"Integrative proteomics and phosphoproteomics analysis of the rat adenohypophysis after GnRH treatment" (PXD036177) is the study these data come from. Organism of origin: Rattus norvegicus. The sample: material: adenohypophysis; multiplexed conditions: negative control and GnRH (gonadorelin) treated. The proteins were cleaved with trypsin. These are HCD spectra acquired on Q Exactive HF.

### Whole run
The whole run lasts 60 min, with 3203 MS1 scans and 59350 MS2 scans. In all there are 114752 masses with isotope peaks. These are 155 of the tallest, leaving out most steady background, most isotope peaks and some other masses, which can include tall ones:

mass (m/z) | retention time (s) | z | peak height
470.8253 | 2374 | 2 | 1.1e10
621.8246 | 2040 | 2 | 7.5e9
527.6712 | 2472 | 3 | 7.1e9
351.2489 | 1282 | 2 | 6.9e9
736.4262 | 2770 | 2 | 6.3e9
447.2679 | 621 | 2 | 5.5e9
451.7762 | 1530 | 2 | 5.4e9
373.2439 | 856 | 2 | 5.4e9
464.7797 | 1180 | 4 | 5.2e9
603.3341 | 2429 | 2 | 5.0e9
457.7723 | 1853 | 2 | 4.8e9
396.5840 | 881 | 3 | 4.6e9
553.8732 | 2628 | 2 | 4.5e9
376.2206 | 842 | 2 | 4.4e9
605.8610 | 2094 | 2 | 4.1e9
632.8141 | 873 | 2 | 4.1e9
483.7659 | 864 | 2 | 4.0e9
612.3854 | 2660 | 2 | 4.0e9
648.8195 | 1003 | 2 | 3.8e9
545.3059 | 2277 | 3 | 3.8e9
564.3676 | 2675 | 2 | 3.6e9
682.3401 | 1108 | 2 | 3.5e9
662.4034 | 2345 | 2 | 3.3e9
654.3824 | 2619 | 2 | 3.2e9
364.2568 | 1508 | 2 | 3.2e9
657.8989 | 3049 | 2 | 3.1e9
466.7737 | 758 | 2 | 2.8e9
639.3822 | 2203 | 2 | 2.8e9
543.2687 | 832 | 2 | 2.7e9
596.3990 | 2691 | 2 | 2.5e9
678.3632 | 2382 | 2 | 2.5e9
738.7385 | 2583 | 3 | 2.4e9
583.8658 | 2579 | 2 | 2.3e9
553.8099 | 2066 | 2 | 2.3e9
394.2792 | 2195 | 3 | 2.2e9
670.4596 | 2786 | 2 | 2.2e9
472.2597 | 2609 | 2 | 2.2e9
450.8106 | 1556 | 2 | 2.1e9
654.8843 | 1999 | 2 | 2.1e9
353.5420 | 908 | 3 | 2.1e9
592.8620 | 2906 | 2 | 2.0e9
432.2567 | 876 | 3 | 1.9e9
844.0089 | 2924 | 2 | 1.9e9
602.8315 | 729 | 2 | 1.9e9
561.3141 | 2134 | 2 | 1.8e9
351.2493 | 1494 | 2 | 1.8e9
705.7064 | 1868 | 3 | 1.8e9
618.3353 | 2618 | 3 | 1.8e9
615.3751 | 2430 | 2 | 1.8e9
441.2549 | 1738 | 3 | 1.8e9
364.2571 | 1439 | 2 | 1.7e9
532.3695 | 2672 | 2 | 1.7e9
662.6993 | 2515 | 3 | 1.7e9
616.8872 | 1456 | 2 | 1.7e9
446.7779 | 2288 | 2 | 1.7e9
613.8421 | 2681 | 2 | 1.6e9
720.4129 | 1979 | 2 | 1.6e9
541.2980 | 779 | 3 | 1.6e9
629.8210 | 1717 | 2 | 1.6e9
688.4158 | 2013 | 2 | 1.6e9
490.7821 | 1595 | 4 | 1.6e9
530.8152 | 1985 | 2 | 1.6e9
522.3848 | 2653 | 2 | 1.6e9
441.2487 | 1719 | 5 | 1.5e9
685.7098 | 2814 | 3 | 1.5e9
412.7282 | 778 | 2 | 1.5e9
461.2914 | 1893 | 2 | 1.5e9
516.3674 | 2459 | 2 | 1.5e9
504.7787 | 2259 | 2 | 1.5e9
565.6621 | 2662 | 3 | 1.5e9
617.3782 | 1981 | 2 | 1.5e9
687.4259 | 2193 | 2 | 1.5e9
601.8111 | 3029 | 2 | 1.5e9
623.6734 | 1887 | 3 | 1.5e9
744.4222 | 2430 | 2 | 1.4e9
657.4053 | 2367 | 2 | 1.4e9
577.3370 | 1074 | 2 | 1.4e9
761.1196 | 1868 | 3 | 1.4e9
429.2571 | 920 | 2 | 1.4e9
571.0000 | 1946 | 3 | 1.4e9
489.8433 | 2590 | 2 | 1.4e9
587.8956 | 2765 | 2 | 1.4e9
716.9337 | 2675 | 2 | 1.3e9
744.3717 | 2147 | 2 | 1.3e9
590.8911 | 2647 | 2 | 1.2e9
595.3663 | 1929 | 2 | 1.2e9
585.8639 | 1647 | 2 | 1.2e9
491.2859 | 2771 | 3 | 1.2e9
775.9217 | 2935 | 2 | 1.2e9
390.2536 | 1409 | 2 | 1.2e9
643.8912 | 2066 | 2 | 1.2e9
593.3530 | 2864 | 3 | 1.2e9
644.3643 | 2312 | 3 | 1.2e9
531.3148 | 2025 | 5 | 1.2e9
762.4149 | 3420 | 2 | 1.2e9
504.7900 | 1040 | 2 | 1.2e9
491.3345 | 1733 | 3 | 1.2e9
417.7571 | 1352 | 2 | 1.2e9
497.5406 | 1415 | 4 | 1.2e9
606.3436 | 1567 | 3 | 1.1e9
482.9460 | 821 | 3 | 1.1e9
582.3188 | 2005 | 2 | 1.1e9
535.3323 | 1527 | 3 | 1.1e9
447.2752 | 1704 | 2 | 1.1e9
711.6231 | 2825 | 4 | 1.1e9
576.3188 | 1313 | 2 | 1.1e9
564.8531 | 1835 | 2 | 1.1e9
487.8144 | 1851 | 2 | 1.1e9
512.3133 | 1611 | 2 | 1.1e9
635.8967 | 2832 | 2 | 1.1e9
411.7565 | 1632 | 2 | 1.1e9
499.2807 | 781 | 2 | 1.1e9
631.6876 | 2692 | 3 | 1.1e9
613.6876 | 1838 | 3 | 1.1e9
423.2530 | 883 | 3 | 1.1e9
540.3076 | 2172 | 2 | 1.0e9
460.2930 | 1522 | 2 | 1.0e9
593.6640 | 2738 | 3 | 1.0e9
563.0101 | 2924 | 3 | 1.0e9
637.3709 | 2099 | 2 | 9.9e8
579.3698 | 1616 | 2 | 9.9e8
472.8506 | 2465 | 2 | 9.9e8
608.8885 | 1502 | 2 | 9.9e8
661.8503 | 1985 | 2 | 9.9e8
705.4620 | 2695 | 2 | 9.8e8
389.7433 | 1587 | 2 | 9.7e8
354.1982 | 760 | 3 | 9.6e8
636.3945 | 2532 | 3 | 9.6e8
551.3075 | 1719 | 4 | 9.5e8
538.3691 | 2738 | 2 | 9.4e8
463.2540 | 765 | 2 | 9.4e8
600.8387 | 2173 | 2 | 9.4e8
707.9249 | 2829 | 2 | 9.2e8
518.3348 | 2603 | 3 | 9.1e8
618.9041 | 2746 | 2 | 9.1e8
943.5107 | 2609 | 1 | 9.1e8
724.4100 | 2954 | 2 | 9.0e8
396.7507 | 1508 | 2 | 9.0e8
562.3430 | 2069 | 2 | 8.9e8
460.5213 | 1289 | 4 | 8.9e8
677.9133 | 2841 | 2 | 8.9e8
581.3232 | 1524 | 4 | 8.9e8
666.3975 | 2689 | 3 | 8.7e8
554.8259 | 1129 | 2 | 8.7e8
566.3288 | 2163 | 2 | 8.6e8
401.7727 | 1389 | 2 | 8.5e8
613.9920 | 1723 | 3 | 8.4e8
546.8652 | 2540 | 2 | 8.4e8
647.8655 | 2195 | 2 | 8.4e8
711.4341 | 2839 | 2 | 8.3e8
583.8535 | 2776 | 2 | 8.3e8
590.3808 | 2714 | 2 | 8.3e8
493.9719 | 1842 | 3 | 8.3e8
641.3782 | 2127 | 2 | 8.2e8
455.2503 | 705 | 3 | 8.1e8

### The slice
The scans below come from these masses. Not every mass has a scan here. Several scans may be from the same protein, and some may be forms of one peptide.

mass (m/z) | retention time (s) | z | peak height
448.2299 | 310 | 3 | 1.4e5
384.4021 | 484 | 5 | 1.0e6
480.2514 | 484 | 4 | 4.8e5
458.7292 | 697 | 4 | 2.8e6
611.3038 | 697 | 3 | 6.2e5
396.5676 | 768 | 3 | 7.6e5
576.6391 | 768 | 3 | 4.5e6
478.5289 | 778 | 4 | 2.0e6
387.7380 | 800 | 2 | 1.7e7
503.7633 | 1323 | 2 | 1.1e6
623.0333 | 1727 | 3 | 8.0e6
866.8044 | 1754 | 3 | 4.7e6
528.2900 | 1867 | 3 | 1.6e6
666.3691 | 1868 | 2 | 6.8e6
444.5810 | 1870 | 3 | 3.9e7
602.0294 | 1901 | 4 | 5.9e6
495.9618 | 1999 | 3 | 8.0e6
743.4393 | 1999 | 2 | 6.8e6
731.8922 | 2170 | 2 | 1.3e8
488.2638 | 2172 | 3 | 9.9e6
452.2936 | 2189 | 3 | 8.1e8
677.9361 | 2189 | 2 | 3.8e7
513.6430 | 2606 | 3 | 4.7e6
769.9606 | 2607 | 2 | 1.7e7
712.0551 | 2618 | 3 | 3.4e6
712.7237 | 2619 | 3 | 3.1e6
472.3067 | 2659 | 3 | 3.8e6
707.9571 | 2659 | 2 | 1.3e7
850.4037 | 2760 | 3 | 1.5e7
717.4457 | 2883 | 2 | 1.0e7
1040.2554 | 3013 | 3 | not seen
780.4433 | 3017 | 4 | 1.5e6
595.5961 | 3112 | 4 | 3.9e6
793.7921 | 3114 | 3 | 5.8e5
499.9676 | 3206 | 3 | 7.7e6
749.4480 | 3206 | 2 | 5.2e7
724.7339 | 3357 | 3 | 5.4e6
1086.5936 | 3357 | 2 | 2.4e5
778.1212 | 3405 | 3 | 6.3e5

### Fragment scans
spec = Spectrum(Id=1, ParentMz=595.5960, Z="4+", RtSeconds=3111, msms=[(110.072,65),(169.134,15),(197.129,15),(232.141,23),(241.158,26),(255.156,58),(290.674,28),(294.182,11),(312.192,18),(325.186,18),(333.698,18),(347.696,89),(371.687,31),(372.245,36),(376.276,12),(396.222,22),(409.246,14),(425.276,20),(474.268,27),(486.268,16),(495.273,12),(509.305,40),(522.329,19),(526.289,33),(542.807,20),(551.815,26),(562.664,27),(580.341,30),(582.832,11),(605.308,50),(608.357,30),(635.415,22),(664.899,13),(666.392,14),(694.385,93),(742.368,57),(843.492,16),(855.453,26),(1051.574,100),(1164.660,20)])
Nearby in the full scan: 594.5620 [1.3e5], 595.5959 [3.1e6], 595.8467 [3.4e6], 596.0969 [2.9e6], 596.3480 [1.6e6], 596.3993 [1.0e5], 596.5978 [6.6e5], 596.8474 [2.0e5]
Putative peptide: (tmt)-AAHANPPTLLLPVIHMLEGR - confident
Marked peaks: {"110.072": "imm H", "169.134": "int(PV-CO)", "197.129": "int(PV)", "232.141": "y2", "255.156": "b3++", "290.674": "b4++", "294.182": "int(PTL-H2O)", "312.192": "int(PTL)", "347.696": "b5++", "371.687": "y6++", "372.245": "b2", "396.222": "b6++", "409.246": "int(PPTL)", "425.276": "int(PTLL)", "474.268": "y4", "486.268": "b8-H2O++", "495.273": "b8++", "509.305": "b3", "522.329": "int(PPTLL)", "526.289": "y9++", "542.807": "b9-H2O++", "551.815": "b9++", "562.664": "y15+++", "580.341": "b4", "582.832": "y10++", "605.308": "y5", "608.357": "b10++", "635.415": "int(PPTLLL)", "664.899": "b11++", "666.392": "a5", "694.385": "b5", "742.368": "y6", "843.492": "y15++", "855.453": "y7", "1051.574": "y9", "1164.660": "y10"}

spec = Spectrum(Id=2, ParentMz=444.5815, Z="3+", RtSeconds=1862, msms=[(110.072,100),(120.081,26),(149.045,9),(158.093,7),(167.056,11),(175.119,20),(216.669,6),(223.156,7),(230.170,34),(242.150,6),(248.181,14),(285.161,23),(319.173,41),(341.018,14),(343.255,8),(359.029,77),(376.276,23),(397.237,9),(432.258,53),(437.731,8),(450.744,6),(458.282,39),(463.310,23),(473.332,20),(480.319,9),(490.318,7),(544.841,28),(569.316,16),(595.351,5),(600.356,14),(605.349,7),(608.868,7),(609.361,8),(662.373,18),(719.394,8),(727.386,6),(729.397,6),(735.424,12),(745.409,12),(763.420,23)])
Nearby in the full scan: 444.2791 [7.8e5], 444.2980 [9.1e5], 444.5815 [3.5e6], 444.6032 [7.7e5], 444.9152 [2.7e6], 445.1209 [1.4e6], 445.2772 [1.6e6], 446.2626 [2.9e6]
Putative peptide: (tmt)-IDFGTHISGR - confident
Marked peaks: {"110.072": "imm H", "120.081": "imm F", "158.093": "y1-NH3", "175.119": "y1", "230.170": "tag ion", "285.161": "y5++", "319.173": "y3", "343.255": "b1", "432.258": "y4", "437.731": "y8++", "450.744": "b6++", "458.282": "b2", "569.316": "y5", "605.349": "b3", "662.373": "b4", "727.386": "y7", "735.424": "a5", "745.409": "b5-H2O", "763.420": "b5"}

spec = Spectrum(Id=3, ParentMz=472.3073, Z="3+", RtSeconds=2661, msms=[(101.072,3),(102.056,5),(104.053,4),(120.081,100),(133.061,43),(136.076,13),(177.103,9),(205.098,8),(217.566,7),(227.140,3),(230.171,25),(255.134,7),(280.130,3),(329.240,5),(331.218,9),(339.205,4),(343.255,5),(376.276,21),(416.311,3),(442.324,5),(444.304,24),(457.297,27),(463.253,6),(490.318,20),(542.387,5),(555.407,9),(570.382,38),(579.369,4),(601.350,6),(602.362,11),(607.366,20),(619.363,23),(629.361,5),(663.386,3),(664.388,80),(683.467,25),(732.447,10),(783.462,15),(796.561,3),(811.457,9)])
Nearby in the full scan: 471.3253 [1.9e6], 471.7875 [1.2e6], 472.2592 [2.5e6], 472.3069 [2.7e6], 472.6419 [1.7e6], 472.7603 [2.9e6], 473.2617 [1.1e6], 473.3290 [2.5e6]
Putative peptide: (tmt)-VQILIENK(tmt) - fairly confident; else (tmt)-VQILLENK(tmt) - doubtful
These differ only by I and L, which have the same mass.
Marked peaks (first sequence): {"101.072": "imm Q", "102.056": "imm E", "230.171": "tag ion", "329.240": "b1", "376.276": "y1", "457.297": "b2", "490.318": "y2", "542.387": "a3", "570.382": "b3", "601.350": "y3-H2O", "619.363": "y3", "683.467": "b4", "732.447": "y4"}
Probably mixed in: (tmt)-TLYGFGG (2+), giving y2 133.061, y3 280.130, b2 444.304, b3 607.366, b4 664.388, b5 811.457

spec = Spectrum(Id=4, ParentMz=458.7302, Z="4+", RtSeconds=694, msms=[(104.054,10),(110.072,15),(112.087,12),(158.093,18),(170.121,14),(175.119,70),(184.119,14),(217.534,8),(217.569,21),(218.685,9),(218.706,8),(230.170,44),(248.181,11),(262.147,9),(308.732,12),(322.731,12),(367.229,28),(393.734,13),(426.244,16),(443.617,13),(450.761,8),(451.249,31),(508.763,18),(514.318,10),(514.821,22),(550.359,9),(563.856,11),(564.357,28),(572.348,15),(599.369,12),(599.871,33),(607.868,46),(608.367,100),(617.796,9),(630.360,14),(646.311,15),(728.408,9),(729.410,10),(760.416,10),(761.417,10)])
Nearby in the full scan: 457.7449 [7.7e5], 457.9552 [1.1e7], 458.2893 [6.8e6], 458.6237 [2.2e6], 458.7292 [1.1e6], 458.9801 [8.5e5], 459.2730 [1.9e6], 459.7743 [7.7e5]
Putative peptide: (tmt)-HSSGSMDDRPSISAR - confident
Marked peaks: {"104.054": "imm M", "110.072": "imm H", "112.087": "imm R-NH3", "158.093": "y1-NH3", "175.119": "y1", "184.119": "b1++", "230.170": "tag ion", "262.147": "b3-H2O++", "367.229": "b1", "393.734": "y7++", "451.249": "y8++", "508.763": "y9++", "617.796": "y11++", "630.360": "y6", "646.311": "y12++"}

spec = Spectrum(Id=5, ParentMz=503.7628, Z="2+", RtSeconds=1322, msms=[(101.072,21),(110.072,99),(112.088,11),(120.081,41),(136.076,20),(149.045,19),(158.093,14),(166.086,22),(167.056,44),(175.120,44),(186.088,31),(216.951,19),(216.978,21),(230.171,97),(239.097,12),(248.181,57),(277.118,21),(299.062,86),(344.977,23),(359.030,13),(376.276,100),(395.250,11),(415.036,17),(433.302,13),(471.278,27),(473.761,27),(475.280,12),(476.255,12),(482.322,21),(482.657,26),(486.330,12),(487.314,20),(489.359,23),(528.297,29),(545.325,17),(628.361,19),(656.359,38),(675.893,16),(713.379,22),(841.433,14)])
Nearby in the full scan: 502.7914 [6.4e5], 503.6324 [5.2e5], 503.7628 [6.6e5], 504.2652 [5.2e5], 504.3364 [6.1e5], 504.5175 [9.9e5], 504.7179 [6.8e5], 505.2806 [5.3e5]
Putative peptide: (tmt)-GPSGQGQF - confident
Marked peaks: {"101.072": "imm Q", "120.081": "imm F", "166.086": "y1", "230.171": "tag ion", "277.118": "y2-NH3", "471.278": "b3", "528.297": "b4", "628.361": "a5", "656.359": "b5", "713.379": "b6", "841.433": "b7"}

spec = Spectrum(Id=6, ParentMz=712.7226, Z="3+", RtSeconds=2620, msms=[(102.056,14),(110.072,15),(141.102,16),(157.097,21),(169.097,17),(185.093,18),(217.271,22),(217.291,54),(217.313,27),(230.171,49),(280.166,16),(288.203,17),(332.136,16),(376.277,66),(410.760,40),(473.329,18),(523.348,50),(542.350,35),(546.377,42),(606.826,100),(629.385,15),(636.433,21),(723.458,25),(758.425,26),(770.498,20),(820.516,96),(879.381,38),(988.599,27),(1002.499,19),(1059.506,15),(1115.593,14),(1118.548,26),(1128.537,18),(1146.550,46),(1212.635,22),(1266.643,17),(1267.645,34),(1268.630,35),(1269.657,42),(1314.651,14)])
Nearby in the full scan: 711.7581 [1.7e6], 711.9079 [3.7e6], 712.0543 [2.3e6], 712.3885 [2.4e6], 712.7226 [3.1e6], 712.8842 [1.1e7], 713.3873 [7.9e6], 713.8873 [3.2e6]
Putative peptide: (tmt)-QLASEEDGSPAPSLFK(tmt) as its M+2 isotope - confident
Marked peaks: {"102.056": "imm E", "141.102": "int(PA-CO)", "157.097": "int(SP-CO)", "169.097": "int(PA)", "185.093": "int(SP)", "230.171": "tag ion", "376.277": "y1", "410.760": "y5++", "523.348": "y2", "542.350": "b3", "629.385": "b4", "636.433": "y3", "723.458": "y4", "758.425": "b5", "820.516": "y5", "988.599": "y7", "1002.499": "b7", "1059.506": "b8", "1128.537": "b9-H2O", "1146.550": "b9", "1314.651": "b11"}

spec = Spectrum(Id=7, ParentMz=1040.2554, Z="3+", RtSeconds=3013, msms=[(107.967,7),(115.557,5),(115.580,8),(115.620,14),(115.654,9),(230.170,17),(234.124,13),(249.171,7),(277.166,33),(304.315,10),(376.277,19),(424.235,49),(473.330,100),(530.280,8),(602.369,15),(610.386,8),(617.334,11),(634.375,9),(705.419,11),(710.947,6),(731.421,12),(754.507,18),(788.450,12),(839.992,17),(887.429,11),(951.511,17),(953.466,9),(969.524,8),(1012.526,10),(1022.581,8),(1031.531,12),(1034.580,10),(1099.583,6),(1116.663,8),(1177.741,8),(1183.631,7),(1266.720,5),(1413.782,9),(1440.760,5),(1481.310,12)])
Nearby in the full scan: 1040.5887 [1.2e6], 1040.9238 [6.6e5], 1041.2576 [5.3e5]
Putative peptide: (tmt)-GNEIEDLVLLDEESRPVNLPPALK(tmt) - fairly confident
Marked peaks: {"230.170": "tag ion", "376.277": "y1", "530.280": "b3", "710.947": "y11++", "754.507": "y5", "839.992": "y13++", "887.429": "b6", "1034.580": "precursor-NH3+++", "1099.583": "b8", "1116.663": "y18++", "1177.741": "y9", "1440.760": "b11"}

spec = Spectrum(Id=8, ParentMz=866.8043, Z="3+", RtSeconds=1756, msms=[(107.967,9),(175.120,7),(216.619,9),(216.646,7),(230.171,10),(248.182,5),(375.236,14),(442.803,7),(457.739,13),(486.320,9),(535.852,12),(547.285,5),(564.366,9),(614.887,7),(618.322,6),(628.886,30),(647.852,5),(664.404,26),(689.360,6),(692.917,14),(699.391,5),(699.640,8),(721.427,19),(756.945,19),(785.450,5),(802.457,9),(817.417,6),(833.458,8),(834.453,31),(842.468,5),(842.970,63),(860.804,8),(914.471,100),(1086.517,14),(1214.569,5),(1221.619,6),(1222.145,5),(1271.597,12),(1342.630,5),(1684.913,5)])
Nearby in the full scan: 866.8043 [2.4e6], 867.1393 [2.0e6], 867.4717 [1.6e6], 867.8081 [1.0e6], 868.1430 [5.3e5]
Putative peptide: (tmt)-TK(tmt)PVSVGEAGGAGDPGAAAGDSLR - confident
Marked peaks: {"175.120": "y1", "230.171": "tag ion", "375.236": "y3", "442.803": "b4++", "457.739": "y10++", "486.320": "b5++", "535.852": "b6++", "547.285": "y5", "564.366": "b7++", "618.322": "y6", "628.886": "b8++", "664.404": "b9++", "689.360": "y7", "692.917": "b10++", "721.427": "b11++", "756.945": "b12++", "785.450": "b13++", "817.417": "y9", "834.453": "b14-NH3++", "842.970": "b14++", "860.804": "precursor-H2O+++", "914.471": "y10", "1086.517": "y12", "1214.569": "y14", "1271.597": "y15", "1342.630": "y16"}

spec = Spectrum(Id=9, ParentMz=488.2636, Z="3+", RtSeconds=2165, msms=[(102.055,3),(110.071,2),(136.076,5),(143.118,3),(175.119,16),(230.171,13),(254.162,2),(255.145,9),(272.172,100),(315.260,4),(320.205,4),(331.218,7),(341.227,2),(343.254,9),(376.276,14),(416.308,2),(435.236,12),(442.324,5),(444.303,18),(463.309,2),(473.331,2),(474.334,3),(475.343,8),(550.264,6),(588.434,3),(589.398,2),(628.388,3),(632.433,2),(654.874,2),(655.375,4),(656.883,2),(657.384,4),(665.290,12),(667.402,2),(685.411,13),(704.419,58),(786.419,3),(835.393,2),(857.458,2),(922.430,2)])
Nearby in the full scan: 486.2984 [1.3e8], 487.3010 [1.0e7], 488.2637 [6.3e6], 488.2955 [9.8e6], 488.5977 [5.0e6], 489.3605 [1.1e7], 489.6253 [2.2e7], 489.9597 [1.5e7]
Putative peptide: (tmt)-TLPSGLDDYPR - confident
Marked peaks: {"136.076": "imm Y", "175.119": "y1", "230.171": "tag ion", "254.162": "y2-H2O", "255.145": "y2-NH3", "272.172": "y2", "331.218": "b1", "416.308": "a2", "435.236": "y3", "444.303": "b2", "550.264": "y4", "628.388": "b4", "665.290": "y5", "667.402": "b5-H2O", "685.411": "b5", "835.393": "y7", "922.430": "y8"}

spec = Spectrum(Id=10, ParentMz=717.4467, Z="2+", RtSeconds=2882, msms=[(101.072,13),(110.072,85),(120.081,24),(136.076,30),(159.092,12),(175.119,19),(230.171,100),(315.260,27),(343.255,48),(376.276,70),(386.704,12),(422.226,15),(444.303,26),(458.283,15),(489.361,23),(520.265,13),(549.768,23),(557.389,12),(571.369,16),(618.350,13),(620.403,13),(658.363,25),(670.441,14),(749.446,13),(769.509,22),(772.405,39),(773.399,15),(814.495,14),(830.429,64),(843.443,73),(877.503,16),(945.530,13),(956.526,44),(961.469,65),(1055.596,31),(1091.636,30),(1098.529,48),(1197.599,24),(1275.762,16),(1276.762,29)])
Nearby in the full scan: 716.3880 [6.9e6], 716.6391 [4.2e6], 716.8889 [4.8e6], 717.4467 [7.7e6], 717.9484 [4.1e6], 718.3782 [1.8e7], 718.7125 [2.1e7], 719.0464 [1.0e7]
Putative peptide: (tmt)-ITLQEMLK(tmt) - confident
Marked peaks: {"101.072": "imm Q", "230.171": "tag ion", "315.260": "a1", "343.255": "b1", "376.276": "y1", "444.303": "b2", "489.361": "y2", "557.389": "b3", "620.403": "y3", "749.446": "y4", "814.495": "b5", "877.503": "y5", "945.530": "b6", "1091.636": "y7"}
Probably mixed in: (tmt)-LDAENAIVHMGGQWLGGR (3+), giving y1 175.119, b2 458.283, b4 658.363, b5 772.405, y8 830.429, b6 843.443, b7 956.526, y9 961.469, b8 1055.596, y10 1098.529, y11 1197.599

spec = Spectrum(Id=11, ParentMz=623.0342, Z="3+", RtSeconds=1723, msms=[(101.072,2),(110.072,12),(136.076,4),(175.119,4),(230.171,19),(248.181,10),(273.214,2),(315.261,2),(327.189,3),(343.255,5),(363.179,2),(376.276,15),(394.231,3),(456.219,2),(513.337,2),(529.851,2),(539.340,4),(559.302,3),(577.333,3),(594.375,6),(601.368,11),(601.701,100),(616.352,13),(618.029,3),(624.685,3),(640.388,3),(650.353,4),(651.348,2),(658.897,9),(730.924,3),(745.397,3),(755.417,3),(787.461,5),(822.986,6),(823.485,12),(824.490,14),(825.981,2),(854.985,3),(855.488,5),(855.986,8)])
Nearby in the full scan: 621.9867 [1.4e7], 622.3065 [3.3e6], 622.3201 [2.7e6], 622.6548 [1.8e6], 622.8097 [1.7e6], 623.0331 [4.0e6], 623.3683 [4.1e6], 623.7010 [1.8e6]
Putative peptide: (tmt)-LASDEK(tmt)EIM(ox)K(tmt) - fairly confident
Marked peaks: {"230.171": "tag ion", "315.261": "a1", "343.255": "b1", "376.276": "y1", "601.701": "precursor-CH4SO+++", "616.352": "b4", "745.397": "b5"}

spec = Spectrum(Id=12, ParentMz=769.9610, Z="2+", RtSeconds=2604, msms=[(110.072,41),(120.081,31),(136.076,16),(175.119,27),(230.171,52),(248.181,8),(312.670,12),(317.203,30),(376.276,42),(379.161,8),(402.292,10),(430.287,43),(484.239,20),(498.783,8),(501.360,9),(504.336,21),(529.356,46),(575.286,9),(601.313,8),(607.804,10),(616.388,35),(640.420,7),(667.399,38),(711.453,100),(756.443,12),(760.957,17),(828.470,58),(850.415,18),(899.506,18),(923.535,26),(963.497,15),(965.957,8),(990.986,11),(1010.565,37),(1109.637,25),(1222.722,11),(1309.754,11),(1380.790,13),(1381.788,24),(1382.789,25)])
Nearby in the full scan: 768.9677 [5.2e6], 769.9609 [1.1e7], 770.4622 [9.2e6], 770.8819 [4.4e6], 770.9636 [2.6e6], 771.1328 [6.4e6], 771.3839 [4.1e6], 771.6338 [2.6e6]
Putative peptide: (tmt)-SLVSPDAPLVGVR - confident
Marked peaks: {"175.119": "y1", "230.171": "tag ion", "317.203": "b1", "402.292": "a2", "430.287": "b2", "501.360": "a3", "529.356": "b3", "616.388": "b4", "640.420": "y6", "711.453": "y7", "760.957": "precursor-H2O++", "828.470": "b6", "899.506": "b7", "923.535": "y9", "1010.565": "y10", "1109.637": "b9", "1222.722": "y12"}

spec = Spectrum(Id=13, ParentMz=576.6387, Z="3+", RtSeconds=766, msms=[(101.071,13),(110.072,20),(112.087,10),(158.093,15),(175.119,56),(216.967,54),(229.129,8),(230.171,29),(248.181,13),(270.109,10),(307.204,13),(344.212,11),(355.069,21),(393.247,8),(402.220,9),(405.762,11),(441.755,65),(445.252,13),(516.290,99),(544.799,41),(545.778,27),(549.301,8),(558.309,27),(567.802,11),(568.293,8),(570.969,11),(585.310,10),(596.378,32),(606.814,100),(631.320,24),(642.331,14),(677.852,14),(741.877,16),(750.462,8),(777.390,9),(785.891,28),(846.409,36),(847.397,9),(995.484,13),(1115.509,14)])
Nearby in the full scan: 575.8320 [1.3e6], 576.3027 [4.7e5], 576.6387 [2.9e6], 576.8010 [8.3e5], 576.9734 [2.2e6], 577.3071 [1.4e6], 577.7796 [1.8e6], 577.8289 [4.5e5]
Putative peptide: (tmt)-NLRPGDSQN(deam)AAQAR - confident
Marked peaks: {"101.071": "imm Q", "112.087": "imm R-NH3", "158.093": "y1-NH3", "175.119": "y1", "229.129": "y2-NH3", "230.171": "tag ion", "270.109": "int(PGD)", "307.204": "b3++", "344.212": "b1", "441.755": "b6++", "445.252": "y4", "516.290": "y5", "549.301": "b8++", "570.969": "precursor-NH3+++", "596.378": "b3-NH3", "606.814": "b9++", "631.320": "y6", "642.331": "b10++", "677.852": "b11++", "741.877": "b12++", "777.390": "b13++", "846.409": "y8", "1115.509": "y11"}

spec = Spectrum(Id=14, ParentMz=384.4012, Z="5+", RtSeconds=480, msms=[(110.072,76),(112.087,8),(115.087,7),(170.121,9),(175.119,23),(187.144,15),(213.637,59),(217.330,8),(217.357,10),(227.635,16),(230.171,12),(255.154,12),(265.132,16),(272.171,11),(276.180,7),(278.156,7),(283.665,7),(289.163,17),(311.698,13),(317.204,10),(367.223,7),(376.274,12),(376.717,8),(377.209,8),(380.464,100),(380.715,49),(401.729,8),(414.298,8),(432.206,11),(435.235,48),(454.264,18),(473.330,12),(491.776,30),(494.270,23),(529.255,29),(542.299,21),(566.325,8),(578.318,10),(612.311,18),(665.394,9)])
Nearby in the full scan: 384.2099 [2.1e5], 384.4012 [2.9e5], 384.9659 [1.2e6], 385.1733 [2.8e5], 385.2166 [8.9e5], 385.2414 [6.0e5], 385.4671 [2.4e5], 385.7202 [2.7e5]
Putative peptide: (tmt)-HAQVHAGGPAPHPC(cam)PR - fairly confident
Marked peaks: {"110.072": "imm H", "112.087": "imm R-NH3", "175.119": "y1", "230.171": "tag ion", "265.132": "y4++", "272.171": "y2", "283.665": "b3++", "367.223": "b1", "401.729": "b5++", "432.206": "y3", "494.270": "b8++", "529.255": "y4", "566.325": "b3", "578.318": "b10++", "665.394": "b4"}

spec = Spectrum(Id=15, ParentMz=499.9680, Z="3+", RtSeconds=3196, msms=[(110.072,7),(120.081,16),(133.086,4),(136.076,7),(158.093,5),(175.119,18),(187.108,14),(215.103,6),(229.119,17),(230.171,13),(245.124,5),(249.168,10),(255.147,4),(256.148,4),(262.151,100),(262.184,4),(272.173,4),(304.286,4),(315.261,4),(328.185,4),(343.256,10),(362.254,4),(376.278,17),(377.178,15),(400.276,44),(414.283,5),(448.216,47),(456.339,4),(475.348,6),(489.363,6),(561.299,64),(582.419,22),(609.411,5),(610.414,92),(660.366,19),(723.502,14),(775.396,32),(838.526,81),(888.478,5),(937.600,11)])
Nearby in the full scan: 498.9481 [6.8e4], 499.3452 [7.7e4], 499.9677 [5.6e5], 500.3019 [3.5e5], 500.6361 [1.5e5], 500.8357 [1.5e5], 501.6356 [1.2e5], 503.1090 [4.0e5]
Putative peptide: (tmt)-LGPLLDVLADSR - confident
Marked peaks: {"158.093": "y1-NH3", "175.119": "y1", "187.108": "int(DV-CO)", "215.103": "int(DV)", "229.119": "int(LD)", "230.171": "tag ion", "245.124": "y2-NH3", "262.151": "y2", "315.261": "a1", "328.185": "int(LDV)", "343.256": "b1", "377.178": "y3", "400.276": "b2", "448.216": "y4", "561.299": "y5", "582.419": "a4", "610.414": "b4", "660.366": "y6", "723.502": "b5", "775.396": "y7", "838.526": "b6", "888.478": "y8", "937.600": "b7"}

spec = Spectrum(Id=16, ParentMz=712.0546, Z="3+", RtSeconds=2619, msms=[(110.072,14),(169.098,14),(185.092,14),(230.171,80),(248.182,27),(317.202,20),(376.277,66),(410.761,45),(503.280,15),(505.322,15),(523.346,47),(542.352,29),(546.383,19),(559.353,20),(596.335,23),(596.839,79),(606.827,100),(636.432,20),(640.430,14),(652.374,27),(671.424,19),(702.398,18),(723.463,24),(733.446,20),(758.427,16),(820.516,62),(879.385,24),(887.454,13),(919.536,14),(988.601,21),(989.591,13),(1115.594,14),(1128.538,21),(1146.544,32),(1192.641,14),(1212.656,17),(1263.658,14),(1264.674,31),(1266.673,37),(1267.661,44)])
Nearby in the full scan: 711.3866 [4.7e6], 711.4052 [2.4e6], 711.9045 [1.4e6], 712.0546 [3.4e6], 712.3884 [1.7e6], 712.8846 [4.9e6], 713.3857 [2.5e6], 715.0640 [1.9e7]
Putative peptide: (tmt)-QLASEEDGSPAPSLFK(tmt) - confident
Marked peaks: {"230.171": "tag ion", "376.277": "y1", "410.761": "y5++", "523.346": "y2", "542.352": "b3", "636.432": "y3", "723.463": "y4", "758.427": "b5", "820.516": "y5", "988.601": "y7", "1128.538": "b9-H2O", "1146.544": "b9"}

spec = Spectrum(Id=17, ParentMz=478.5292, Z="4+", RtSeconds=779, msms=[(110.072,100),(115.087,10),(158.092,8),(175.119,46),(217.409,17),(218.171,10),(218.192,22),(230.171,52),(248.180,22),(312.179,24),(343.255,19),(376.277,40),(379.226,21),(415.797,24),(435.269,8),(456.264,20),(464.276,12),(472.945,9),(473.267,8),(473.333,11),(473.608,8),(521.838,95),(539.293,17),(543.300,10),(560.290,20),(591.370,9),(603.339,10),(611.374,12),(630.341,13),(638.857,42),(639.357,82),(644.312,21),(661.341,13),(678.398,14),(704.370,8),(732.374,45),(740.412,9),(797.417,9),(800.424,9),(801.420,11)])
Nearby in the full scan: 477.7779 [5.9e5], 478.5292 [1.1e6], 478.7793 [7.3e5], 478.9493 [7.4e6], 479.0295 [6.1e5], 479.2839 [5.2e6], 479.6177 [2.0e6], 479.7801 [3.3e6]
Putative peptide: (tmt)-SQDTAHPDK(tmt)PK(tmt) - confident
Marked peaks: {"110.072": "imm H", "230.171": "tag ion", "376.277": "y1", "415.797": "y3++", "473.333": "y2", "521.838": "y5++", "560.290": "b3", "644.312": "b4-NH3", "661.341": "b4", "732.374": "b5"}

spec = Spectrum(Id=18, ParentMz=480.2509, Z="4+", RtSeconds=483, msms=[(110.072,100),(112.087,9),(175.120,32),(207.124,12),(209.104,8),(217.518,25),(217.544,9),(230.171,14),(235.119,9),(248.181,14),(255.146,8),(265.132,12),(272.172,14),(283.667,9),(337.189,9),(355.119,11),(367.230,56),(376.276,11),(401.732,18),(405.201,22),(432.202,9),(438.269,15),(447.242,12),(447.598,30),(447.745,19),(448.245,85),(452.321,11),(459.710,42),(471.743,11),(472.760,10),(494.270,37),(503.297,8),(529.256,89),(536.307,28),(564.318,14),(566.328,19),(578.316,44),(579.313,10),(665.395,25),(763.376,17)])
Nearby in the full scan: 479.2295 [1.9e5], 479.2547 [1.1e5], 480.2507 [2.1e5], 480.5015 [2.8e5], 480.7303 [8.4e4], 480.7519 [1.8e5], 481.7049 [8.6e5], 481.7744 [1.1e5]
Same neutral mass as scan 14, at another charge and at about the same time. Shared peaks include that scan's b5++, b8++, b10++, y1, y2, y3, y4 and y4++.
Putative peptide: (tmt)-HAQVHAGGPAPHPC(cam)PR - confident
Marked peaks: {"110.072": "imm H", "112.087": "imm R-NH3", "175.120": "y1", "207.124": "int(PH-CO)", "209.104": "int(HA)", "230.171": "tag ion", "235.119": "int(PH)", "255.146": "y2-NH3", "265.132": "y4++", "272.172": "y2", "283.667": "b3++", "367.230": "b1", "401.732": "b5++", "432.202": "y3", "438.269": "b2", "494.270": "b8++", "529.256": "y4", "566.328": "b3", "578.316": "b10++", "665.395": "b4", "763.376": "y6"}

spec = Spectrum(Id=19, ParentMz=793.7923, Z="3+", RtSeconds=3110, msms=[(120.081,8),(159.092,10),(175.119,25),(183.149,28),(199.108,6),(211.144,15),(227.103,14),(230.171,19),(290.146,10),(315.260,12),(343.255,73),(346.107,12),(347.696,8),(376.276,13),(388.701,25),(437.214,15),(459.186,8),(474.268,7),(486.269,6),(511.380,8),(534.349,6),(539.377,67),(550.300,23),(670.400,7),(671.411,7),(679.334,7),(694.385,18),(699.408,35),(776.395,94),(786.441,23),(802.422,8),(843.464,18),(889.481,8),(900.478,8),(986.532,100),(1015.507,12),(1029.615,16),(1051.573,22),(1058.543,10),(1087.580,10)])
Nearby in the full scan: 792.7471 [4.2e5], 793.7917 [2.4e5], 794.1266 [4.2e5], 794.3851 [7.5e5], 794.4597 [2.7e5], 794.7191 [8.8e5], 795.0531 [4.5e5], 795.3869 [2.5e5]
The same neutral mass as scan 1, at another charge and at about the same time. The peaks in common include that scan's b5, b5++, y4 and y9.
Putative peptide: (tmt)-AAHANPPTLLLPVIHMLEGR - tentative
Marked peaks: {"175.119": "y1", "230.171": "tag ion", "347.696": "b5++", "474.268": "y4", "486.269": "b8-H2O++", "694.385": "b5", "1051.573": "y9"}

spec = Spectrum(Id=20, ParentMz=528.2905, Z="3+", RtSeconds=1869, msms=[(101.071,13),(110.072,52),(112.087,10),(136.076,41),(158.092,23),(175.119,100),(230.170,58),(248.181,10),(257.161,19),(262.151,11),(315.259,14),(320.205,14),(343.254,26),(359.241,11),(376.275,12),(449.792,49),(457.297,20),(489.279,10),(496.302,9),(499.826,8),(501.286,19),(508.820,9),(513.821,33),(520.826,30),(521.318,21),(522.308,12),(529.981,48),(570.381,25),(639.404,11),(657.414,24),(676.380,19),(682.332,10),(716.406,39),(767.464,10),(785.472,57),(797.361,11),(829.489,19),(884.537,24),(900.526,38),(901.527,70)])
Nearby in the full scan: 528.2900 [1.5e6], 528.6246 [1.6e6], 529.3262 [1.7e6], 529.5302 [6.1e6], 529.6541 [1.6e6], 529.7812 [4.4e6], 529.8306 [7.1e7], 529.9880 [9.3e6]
Putative peptide: (tmt)-VGDPTAHPGSLFR - fairly confident
Marked peaks: {"110.072": "imm H", "112.087": "imm R-NH3", "158.092": "y1-NH3", "175.119": "y1", "230.170": "tag ion", "501.286": "b3", "522.308": "y4", "676.380": "y6"}

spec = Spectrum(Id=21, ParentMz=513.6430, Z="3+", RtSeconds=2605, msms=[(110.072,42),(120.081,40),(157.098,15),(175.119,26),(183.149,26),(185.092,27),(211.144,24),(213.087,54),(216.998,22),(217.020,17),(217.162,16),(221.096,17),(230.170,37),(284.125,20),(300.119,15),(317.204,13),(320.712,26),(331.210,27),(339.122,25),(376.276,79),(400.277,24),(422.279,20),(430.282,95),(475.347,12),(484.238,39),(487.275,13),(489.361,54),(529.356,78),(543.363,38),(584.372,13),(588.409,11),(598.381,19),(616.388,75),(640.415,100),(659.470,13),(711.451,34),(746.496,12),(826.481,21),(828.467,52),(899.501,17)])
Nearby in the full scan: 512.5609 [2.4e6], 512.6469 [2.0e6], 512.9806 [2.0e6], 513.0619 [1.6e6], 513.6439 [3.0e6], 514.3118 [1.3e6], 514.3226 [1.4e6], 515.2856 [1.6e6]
Same neutral mass as scan 12, in a different charge state and at about the same time. Recurring here: that scan's b2, b3, b4, b6, b7, y1, y6 and y7.
Putative peptide: (tmt)-SLVSPDAPLVGVR - confident
Marked peaks: {"157.098": "int(VG)", "175.119": "y1", "183.149": "int(PL-CO)", "185.092": "int(SP)", "211.144": "int(PL)", "213.087": "int(PD)", "230.170": "tag ion", "284.125": "int(PDA)", "300.119": "int(SPD)", "317.204": "b1", "320.712": "y6++", "331.210": "y3", "430.282": "b2", "529.356": "b3", "543.363": "y5", "598.381": "b4-H2O", "616.388": "b4", "640.415": "y6", "711.451": "y7", "826.481": "y8", "828.467": "b6", "899.501": "b7"}

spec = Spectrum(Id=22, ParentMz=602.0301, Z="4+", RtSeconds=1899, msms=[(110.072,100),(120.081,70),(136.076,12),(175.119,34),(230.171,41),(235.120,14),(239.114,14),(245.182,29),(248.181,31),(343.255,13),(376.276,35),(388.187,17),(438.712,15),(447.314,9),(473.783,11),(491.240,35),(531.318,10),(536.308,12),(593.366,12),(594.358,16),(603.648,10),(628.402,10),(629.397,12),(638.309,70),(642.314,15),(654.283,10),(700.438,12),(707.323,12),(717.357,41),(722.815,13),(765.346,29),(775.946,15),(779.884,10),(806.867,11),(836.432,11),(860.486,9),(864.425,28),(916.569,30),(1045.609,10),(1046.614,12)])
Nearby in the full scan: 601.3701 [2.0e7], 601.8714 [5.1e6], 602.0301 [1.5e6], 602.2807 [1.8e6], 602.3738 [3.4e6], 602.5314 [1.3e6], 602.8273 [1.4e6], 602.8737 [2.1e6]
Putative peptide: (tmt)-MNQNFPHGGAMDTHFANMR - confident
Marked peaks: {"110.072": "imm H", "120.081": "imm F", "175.119": "y1", "230.171": "tag ion", "235.120": "int(PH)", "239.114": "int(TH)", "388.187": "y6++", "438.712": "y7++", "491.240": "y4", "638.309": "y5", "642.314": "b10++", "654.283": "y12++", "717.357": "b4", "722.815": "y13++", "765.346": "b12++", "806.867": "b13-H2O++", "836.432": "a5", "864.425": "b5"}

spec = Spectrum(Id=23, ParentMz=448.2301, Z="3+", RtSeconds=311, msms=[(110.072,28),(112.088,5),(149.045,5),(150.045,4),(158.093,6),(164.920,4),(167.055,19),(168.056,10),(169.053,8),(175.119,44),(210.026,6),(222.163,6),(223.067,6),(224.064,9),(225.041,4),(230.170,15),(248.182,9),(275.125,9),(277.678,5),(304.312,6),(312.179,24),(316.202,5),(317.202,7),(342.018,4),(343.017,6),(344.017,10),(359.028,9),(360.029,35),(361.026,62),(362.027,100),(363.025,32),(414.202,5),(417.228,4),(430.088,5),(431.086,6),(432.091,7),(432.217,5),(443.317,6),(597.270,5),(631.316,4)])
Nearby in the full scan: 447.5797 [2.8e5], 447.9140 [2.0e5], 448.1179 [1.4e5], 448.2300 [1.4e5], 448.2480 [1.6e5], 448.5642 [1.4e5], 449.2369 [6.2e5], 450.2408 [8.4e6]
Putative peptide: not identified

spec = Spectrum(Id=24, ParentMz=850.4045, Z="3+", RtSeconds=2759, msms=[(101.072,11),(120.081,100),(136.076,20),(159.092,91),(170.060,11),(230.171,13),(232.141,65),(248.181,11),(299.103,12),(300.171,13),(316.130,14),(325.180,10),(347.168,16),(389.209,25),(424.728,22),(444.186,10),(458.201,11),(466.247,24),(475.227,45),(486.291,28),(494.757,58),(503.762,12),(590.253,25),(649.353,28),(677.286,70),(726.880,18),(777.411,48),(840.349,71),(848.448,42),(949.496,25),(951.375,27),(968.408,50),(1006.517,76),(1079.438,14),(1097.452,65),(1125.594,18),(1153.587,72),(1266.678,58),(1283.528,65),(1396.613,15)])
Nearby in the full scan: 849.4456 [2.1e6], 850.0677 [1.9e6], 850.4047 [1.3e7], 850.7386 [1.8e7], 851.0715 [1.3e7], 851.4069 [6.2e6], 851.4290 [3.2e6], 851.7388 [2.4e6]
Putative peptide: (tmt)-QQYQATGFLWEQYSDQDGR - confident
Marked peaks: {"101.072": "imm Q", "120.081": "imm F", "136.076": "imm Y", "159.092": "imm W", "230.171": "tag ion", "232.141": "y2", "300.171": "int(LW)", "316.130": "int(WE)", "347.168": "y3", "444.186": "int(WEQ)", "458.201": "y4-NH3", "475.227": "y4", "486.291": "b2", "590.253": "y5", "649.353": "b3", "677.286": "y6", "777.411": "b4", "840.349": "y7", "848.448": "b5", "949.496": "b6", "951.375": "y8-NH3", "968.408": "y8", "1006.517": "b7", "1079.438": "y9-H2O", "1097.452": "y9", "1125.594": "a8", "1153.587": "b8", "1266.678": "b9", "1283.528": "y10", "1396.613": "y11"}

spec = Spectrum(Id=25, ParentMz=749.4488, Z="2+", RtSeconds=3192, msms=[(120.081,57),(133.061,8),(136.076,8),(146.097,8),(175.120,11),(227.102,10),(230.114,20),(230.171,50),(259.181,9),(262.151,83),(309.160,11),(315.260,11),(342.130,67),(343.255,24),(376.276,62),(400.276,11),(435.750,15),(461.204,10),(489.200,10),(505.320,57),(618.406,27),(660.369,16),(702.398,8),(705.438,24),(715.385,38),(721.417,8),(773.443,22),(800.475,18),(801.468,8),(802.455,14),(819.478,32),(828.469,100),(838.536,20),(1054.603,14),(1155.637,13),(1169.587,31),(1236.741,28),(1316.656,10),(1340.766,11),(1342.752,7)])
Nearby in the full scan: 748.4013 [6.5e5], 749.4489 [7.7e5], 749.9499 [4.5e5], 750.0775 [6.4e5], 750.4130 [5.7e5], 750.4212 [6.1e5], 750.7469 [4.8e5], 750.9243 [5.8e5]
Same neutral mass as scan 15, in a different charge state and at about the same time. Recurring here: scan 15's b1, b2, y1, y2 and y6.
Putative peptide: (tmt)-LGPLLDVLADSR - fairly confident
Marked peaks: {"175.120": "y1", "230.171": "tag ion", "262.151": "y2", "315.260": "a1", "343.255": "b1", "400.276": "b2", "660.369": "y6", "1155.637": "y11", "1236.741": "b10"}
Probably mixed in: (tmt)-EELGGLPEDFLNSLEK(tmt) (3+), giving y1 376.276, y2 505.320, y3 618.406, y4 705.438, b5 715.385, y5 819.478, b6 828.469, b9 1169.587, b10 1316.656

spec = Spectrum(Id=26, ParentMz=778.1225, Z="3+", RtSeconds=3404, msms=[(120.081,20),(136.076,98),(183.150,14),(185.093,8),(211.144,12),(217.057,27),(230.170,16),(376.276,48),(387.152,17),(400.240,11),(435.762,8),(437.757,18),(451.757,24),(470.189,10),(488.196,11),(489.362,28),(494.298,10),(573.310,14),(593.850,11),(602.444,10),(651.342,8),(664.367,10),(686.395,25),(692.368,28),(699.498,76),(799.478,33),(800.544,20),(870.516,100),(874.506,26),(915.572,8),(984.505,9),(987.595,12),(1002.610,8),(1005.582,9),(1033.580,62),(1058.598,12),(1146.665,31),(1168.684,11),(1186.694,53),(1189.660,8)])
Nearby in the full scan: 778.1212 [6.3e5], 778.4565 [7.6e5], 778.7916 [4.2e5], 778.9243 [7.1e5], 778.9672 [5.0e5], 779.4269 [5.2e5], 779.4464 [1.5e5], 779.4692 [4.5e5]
Putative peptide: (tmt)-LDDLLAYLPSSDTPLLK(tmt) - confident
Marked peaks: {"136.076": "imm Y", "183.150": "int(LP-CO)", "185.093": "int(PS)", "211.144": "int(LP)", "230.170": "tag ion", "376.276": "y1", "387.152": "int(PSSD)", "489.362": "y2", "573.310": "b3", "593.850": "y9++", "602.444": "y3", "686.395": "b4", "699.498": "y4", "799.478": "b5", "800.544": "y5", "870.516": "b6", "915.572": "y6", "1002.610": "y7", "1005.582": "a7", "1033.580": "b7", "1146.665": "b8", "1168.684": "y9-H2O", "1186.694": "y9"}

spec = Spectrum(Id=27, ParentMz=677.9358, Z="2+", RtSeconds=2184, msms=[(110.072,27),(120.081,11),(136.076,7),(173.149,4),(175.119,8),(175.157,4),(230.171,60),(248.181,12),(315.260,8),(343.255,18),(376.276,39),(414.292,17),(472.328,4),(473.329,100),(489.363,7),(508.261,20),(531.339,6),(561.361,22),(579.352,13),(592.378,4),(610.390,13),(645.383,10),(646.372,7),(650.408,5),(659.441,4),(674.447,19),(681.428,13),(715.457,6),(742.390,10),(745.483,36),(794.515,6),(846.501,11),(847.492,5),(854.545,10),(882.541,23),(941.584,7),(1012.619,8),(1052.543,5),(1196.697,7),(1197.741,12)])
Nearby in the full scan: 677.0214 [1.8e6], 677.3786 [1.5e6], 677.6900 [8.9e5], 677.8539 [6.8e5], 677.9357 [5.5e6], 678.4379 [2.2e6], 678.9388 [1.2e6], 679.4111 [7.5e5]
Putative peptide: (tmt)-LAFIAHPK(tmt) - confident
Marked peaks: {"110.072": "imm H", "120.081": "imm F", "230.171": "tag ion", "315.260": "a1", "343.255": "b1", "376.276": "y1", "414.292": "b2", "473.329": "y2", "561.361": "b3", "592.378": "y3-H2O", "610.390": "y3", "674.447": "b4", "681.428": "y4", "745.483": "b5", "794.515": "y5", "854.545": "a6", "882.541": "b6", "941.584": "y6", "1012.619": "y7"}

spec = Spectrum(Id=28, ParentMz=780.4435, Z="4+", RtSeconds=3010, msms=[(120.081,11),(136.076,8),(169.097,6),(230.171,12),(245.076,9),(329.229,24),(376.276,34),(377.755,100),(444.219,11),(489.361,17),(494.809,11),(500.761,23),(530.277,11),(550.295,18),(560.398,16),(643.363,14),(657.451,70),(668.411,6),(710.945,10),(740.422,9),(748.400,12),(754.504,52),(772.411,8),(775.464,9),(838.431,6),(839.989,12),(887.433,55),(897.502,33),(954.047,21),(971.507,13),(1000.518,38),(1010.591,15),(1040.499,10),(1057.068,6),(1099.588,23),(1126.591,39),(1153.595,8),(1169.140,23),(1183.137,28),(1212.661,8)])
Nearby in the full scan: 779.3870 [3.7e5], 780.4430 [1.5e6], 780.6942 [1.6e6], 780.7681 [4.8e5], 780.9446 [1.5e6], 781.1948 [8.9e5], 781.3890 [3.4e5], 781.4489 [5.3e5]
The same neutral mass as scan 7, at another charge and at about the same time. Shared peaks include that scan's b3, b6, b8, y1, y5, y11++ and y13++.
Putative peptide: (tmt)-GNEIEDLVLLDEESRPVNLPPALK(tmt) - confident
Marked peaks: {"169.097": "int(PA)", "230.171": "tag ion", "245.076": "int(ED)", "329.229": "y4++", "376.276": "y1", "377.755": "y5++", "489.361": "y2", "530.277": "b3", "560.398": "y3", "643.363": "b4", "657.451": "y4", "710.945": "y11++", "754.504": "y5", "772.411": "b5", "775.464": "y12++", "839.989": "y13++", "887.433": "b6", "897.502": "y14++", "954.047": "y15++", "971.507": "b15++", "1000.518": "b7", "1010.591": "y16++", "1099.588": "b8", "1126.591": "b18++", "1183.137": "b19++", "1212.661": "b9"}

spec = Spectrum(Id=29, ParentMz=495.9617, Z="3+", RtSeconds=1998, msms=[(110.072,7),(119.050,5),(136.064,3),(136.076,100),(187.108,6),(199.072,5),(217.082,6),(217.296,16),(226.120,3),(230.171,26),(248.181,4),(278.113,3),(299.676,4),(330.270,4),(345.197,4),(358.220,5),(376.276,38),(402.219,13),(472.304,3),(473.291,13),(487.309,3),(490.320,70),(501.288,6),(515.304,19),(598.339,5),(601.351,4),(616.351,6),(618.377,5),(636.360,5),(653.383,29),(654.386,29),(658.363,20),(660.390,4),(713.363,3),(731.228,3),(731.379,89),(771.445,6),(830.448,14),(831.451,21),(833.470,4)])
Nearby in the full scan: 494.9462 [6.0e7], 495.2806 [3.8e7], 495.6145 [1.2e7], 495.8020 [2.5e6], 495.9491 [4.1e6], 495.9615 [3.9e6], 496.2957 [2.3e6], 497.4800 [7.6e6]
Putative peptide: (tmt)-ELADLPQNK(tmt) - confident
Marked peaks: {"230.171": "tag ion", "358.220": "y4++", "376.276": "y1", "473.291": "y2-NH3", "490.320": "y2", "601.351": "y3-NH3", "618.377": "y3", "658.363": "b4", "771.445": "b5"}
Probably mixed in: (tmt)-DGLTDVYNK(tmt) (3+), giving b2 402.219, b3 515.304, b4 616.351, y3 653.383, b5 731.379, b6 830.448

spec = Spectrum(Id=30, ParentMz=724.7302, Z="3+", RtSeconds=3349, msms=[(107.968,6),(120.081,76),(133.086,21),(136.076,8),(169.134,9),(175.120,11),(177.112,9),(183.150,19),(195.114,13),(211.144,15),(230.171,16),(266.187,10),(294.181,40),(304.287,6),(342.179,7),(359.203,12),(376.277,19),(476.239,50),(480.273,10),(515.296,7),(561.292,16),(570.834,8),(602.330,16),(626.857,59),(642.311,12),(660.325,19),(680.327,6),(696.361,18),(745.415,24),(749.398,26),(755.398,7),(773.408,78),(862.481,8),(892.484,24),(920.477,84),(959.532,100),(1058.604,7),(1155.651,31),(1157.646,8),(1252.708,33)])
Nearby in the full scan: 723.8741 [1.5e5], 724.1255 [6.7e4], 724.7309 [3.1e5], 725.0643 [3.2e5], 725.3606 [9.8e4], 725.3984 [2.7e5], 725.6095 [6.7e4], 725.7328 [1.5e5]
Putative peptide: (tmt)-MDPSLFPPVPLFSGVPSR - confident
Marked peaks: {"120.081": "imm F", "175.120": "y1", "183.150": "int(PL-CO)", "195.114": "int(PP)", "211.144": "int(PL)", "230.171": "tag ion", "294.181": "int(PPV)", "342.179": "y3-NH3", "359.203": "y3", "476.239": "b2", "480.273": "y9++", "515.296": "y5", "602.330": "y6", "626.857": "y12++", "642.311": "b4-H2O", "660.325": "b4", "745.415": "a5", "749.398": "y7", "755.398": "b5-H2O", "773.408": "b5", "862.481": "y8", "892.484": "a6", "920.477": "b6", "959.532": "y9", "1058.604": "y10", "1155.651": "y11", "1252.708": "y12"}

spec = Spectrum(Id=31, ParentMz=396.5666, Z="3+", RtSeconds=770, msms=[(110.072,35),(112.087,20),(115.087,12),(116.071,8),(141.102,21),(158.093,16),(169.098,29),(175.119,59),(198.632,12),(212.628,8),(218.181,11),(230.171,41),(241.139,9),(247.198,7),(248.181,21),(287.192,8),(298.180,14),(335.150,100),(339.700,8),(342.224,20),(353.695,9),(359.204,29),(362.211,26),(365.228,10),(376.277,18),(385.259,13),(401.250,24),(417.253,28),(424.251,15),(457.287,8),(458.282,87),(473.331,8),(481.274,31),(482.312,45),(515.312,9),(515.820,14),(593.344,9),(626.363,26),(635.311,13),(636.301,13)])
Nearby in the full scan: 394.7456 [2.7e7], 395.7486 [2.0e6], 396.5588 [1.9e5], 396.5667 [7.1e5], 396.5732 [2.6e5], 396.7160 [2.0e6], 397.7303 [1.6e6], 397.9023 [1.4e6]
Putative peptide: (tmt)-GHGPQPPLR - confident
Marked peaks: {"110.072": "imm H", "112.087": "imm R-NH3", "158.093": "y1-NH3", "175.119": "y1", "212.628": "b2++", "230.171": "tag ion", "241.139": "b3++", "287.192": "b1", "353.695": "b5++", "385.259": "y3", "424.251": "b2", "481.274": "b3", "482.312": "y4", "593.344": "y5-NH3"}

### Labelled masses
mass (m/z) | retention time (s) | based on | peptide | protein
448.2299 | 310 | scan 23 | no label | -
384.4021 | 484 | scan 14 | (tmt)-HAQVHAGGPAPHPC(cam)PR | Zfp579
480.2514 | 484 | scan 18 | (tmt)-HAQVHAGGPAPHPC(cam)PR | Zfp579
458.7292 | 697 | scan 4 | (tmt)-HSSGSMDDRPSISAR | Sgsm1
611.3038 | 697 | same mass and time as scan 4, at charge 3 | (tmt)-HSSGSMDDRPSISAR | Sgsm1
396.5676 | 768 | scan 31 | (tmt)-GHGPQPPLR | Zfp579
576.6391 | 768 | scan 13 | (tmt)-NLRPGDSQN(deam)AAQAR | Irgq
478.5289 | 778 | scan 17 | (tmt)-SQDTAHPDK(tmt)PK(tmt) | Smg8
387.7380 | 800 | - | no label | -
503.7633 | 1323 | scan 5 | (tmt)-GPSGQGQF | Mogs
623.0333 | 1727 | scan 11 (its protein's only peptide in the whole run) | (tmt)-LASDEK(tmt)EIM(ox)K(tmt) | Tinagl1 (rests on one peptide)
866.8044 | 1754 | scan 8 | (tmt)-TK(tmt)PVSVGEAGGAGDPGAAAGDSLR | Smg8
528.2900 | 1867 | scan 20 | (tmt)-VGDPTAHPGSLFR | Cog1
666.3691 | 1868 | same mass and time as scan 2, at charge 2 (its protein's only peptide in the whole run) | (tmt)-IDFGTHISGR | Metap2 (rests on one peptide)
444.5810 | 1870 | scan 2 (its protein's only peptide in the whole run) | (tmt)-IDFGTHISGR | Metap2 (rests on one peptide)
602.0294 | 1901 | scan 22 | (tmt)-MNQNFPHGGAMDTHFANMR | Sgsm1
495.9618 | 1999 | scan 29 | (tmt)-ELADLPQNK(tmt) | Cdkn2aip
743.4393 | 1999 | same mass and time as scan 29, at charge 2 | (tmt)-ELADLPQNK(tmt) | Cdkn2aip
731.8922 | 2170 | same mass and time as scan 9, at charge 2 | (tmt)-TLPSGLDDYPR | Mogs
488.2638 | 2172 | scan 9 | (tmt)-TLPSGLDDYPR | Mogs
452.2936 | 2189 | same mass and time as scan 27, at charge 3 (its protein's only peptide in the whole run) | (tmt)-LAFIAHPK(tmt) | Rpl29 (rests on one peptide)
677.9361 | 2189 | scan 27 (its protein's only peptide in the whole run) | (tmt)-LAFIAHPK(tmt) | Rpl29 (rests on one peptide)
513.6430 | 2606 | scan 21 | (tmt)-SLVSPDAPLVGVR | Irgq
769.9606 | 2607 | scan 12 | (tmt)-SLVSPDAPLVGVR | Irgq
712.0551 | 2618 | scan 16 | (tmt)-QLASEEDGSPAPSLFK(tmt) | Cog1
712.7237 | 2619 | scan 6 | (tmt)-QLASEEDGSPAPSLFK(tmt) as its M+2 isotope | Cog1
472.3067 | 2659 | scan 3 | (tmt)-VQILIENK(tmt) | Sgsm1
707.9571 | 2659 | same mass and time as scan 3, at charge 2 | (tmt)-VQILIENK(tmt) | Sgsm1
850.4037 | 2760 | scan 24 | (tmt)-QQYQATGFLWEQYSDQDGR | Mogs
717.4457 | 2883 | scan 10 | (tmt)-ITLQEMLK(tmt) | Cog1
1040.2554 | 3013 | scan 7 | (tmt)-GNEIEDLVLLDEESRPVNLPPALK(tmt) | Cdkn2aip
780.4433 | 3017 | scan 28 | (tmt)-GNEIEDLVLLDEESRPVNLPPALK(tmt) | Cdkn2aip
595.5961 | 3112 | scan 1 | (tmt)-AAHANPPTLLLPVIHMLEGR | Mogs
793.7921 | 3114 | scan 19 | (tmt)-AAHANPPTLLLPVIHMLEGR (uncertain) | Mogs, if the peptide is right
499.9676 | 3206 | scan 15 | (tmt)-LGPLLDVLADSR | Mogs
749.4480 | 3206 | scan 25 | (tmt)-LGPLLDVLADSR | Mogs
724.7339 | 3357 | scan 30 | (tmt)-MDPSLFPPVPLFSGVPSR | Mogs
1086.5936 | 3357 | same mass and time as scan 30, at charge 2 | (tmt)-MDPSLFPPVPLFSGVPSR | Mogs
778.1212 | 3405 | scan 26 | (tmt)-LDDLLAYLPSSDTPLLK(tmt) | Cog1

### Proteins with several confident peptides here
- Scans 1, 5, 9, 15, 24, 25 and 30: 6 peptides of Mannosyl-oligosaccharide glucosidase (Mogs, O88941). These scans cover residues 309-316, 421-438, 504-523, 574-584, 706-717 and 794-812 of its 834 residues. Scan 19 may belong here too.
- Scans 3, 4 and 22: 3 peptides of Small G protein signaling modulator 1 (Sgsm1, A0A8I6A6E1). These scans cover residues 228-242, 1009-1027 and 1141-1148 of its 1148 residues.
- Scans 6, 10, 16, 20 and 26: 4 peptides of Conserved oligomeric Golgi complex subunit 1 (Cog1, A0A8I6AFV4). These scans cover residues 548-564, 787-794 and 965-993 of its 1002 residues.
- Scans 7, 28 and 29: 2 peptides of CDKN2A-interacting protein (Cdkn2aip, Q5U2X0). These scans cover residues 477-485 and 541-564 of its 570 residues.
- Scans 8 and 17: 2 peptides of Nonsense-mediated mRNA decay factor SMG8 (Smg8, D3ZQ80). These scans cover residues 94-117 and 282-292 of its 991 residues.
- Scans 12, 13 and 21: 2 peptides of Immunity-related GTPase Q (Irgq, A0ABK0M2S5). These scans cover residues 235-248 and 436-448 of its 703 residues.
- Scans 14, 18 and 31: 2 peptides of Zinc finger protein 579 (Zfp579, B1WBW3). These scans cover residues 95-103 and 428-443 of its 562 residues.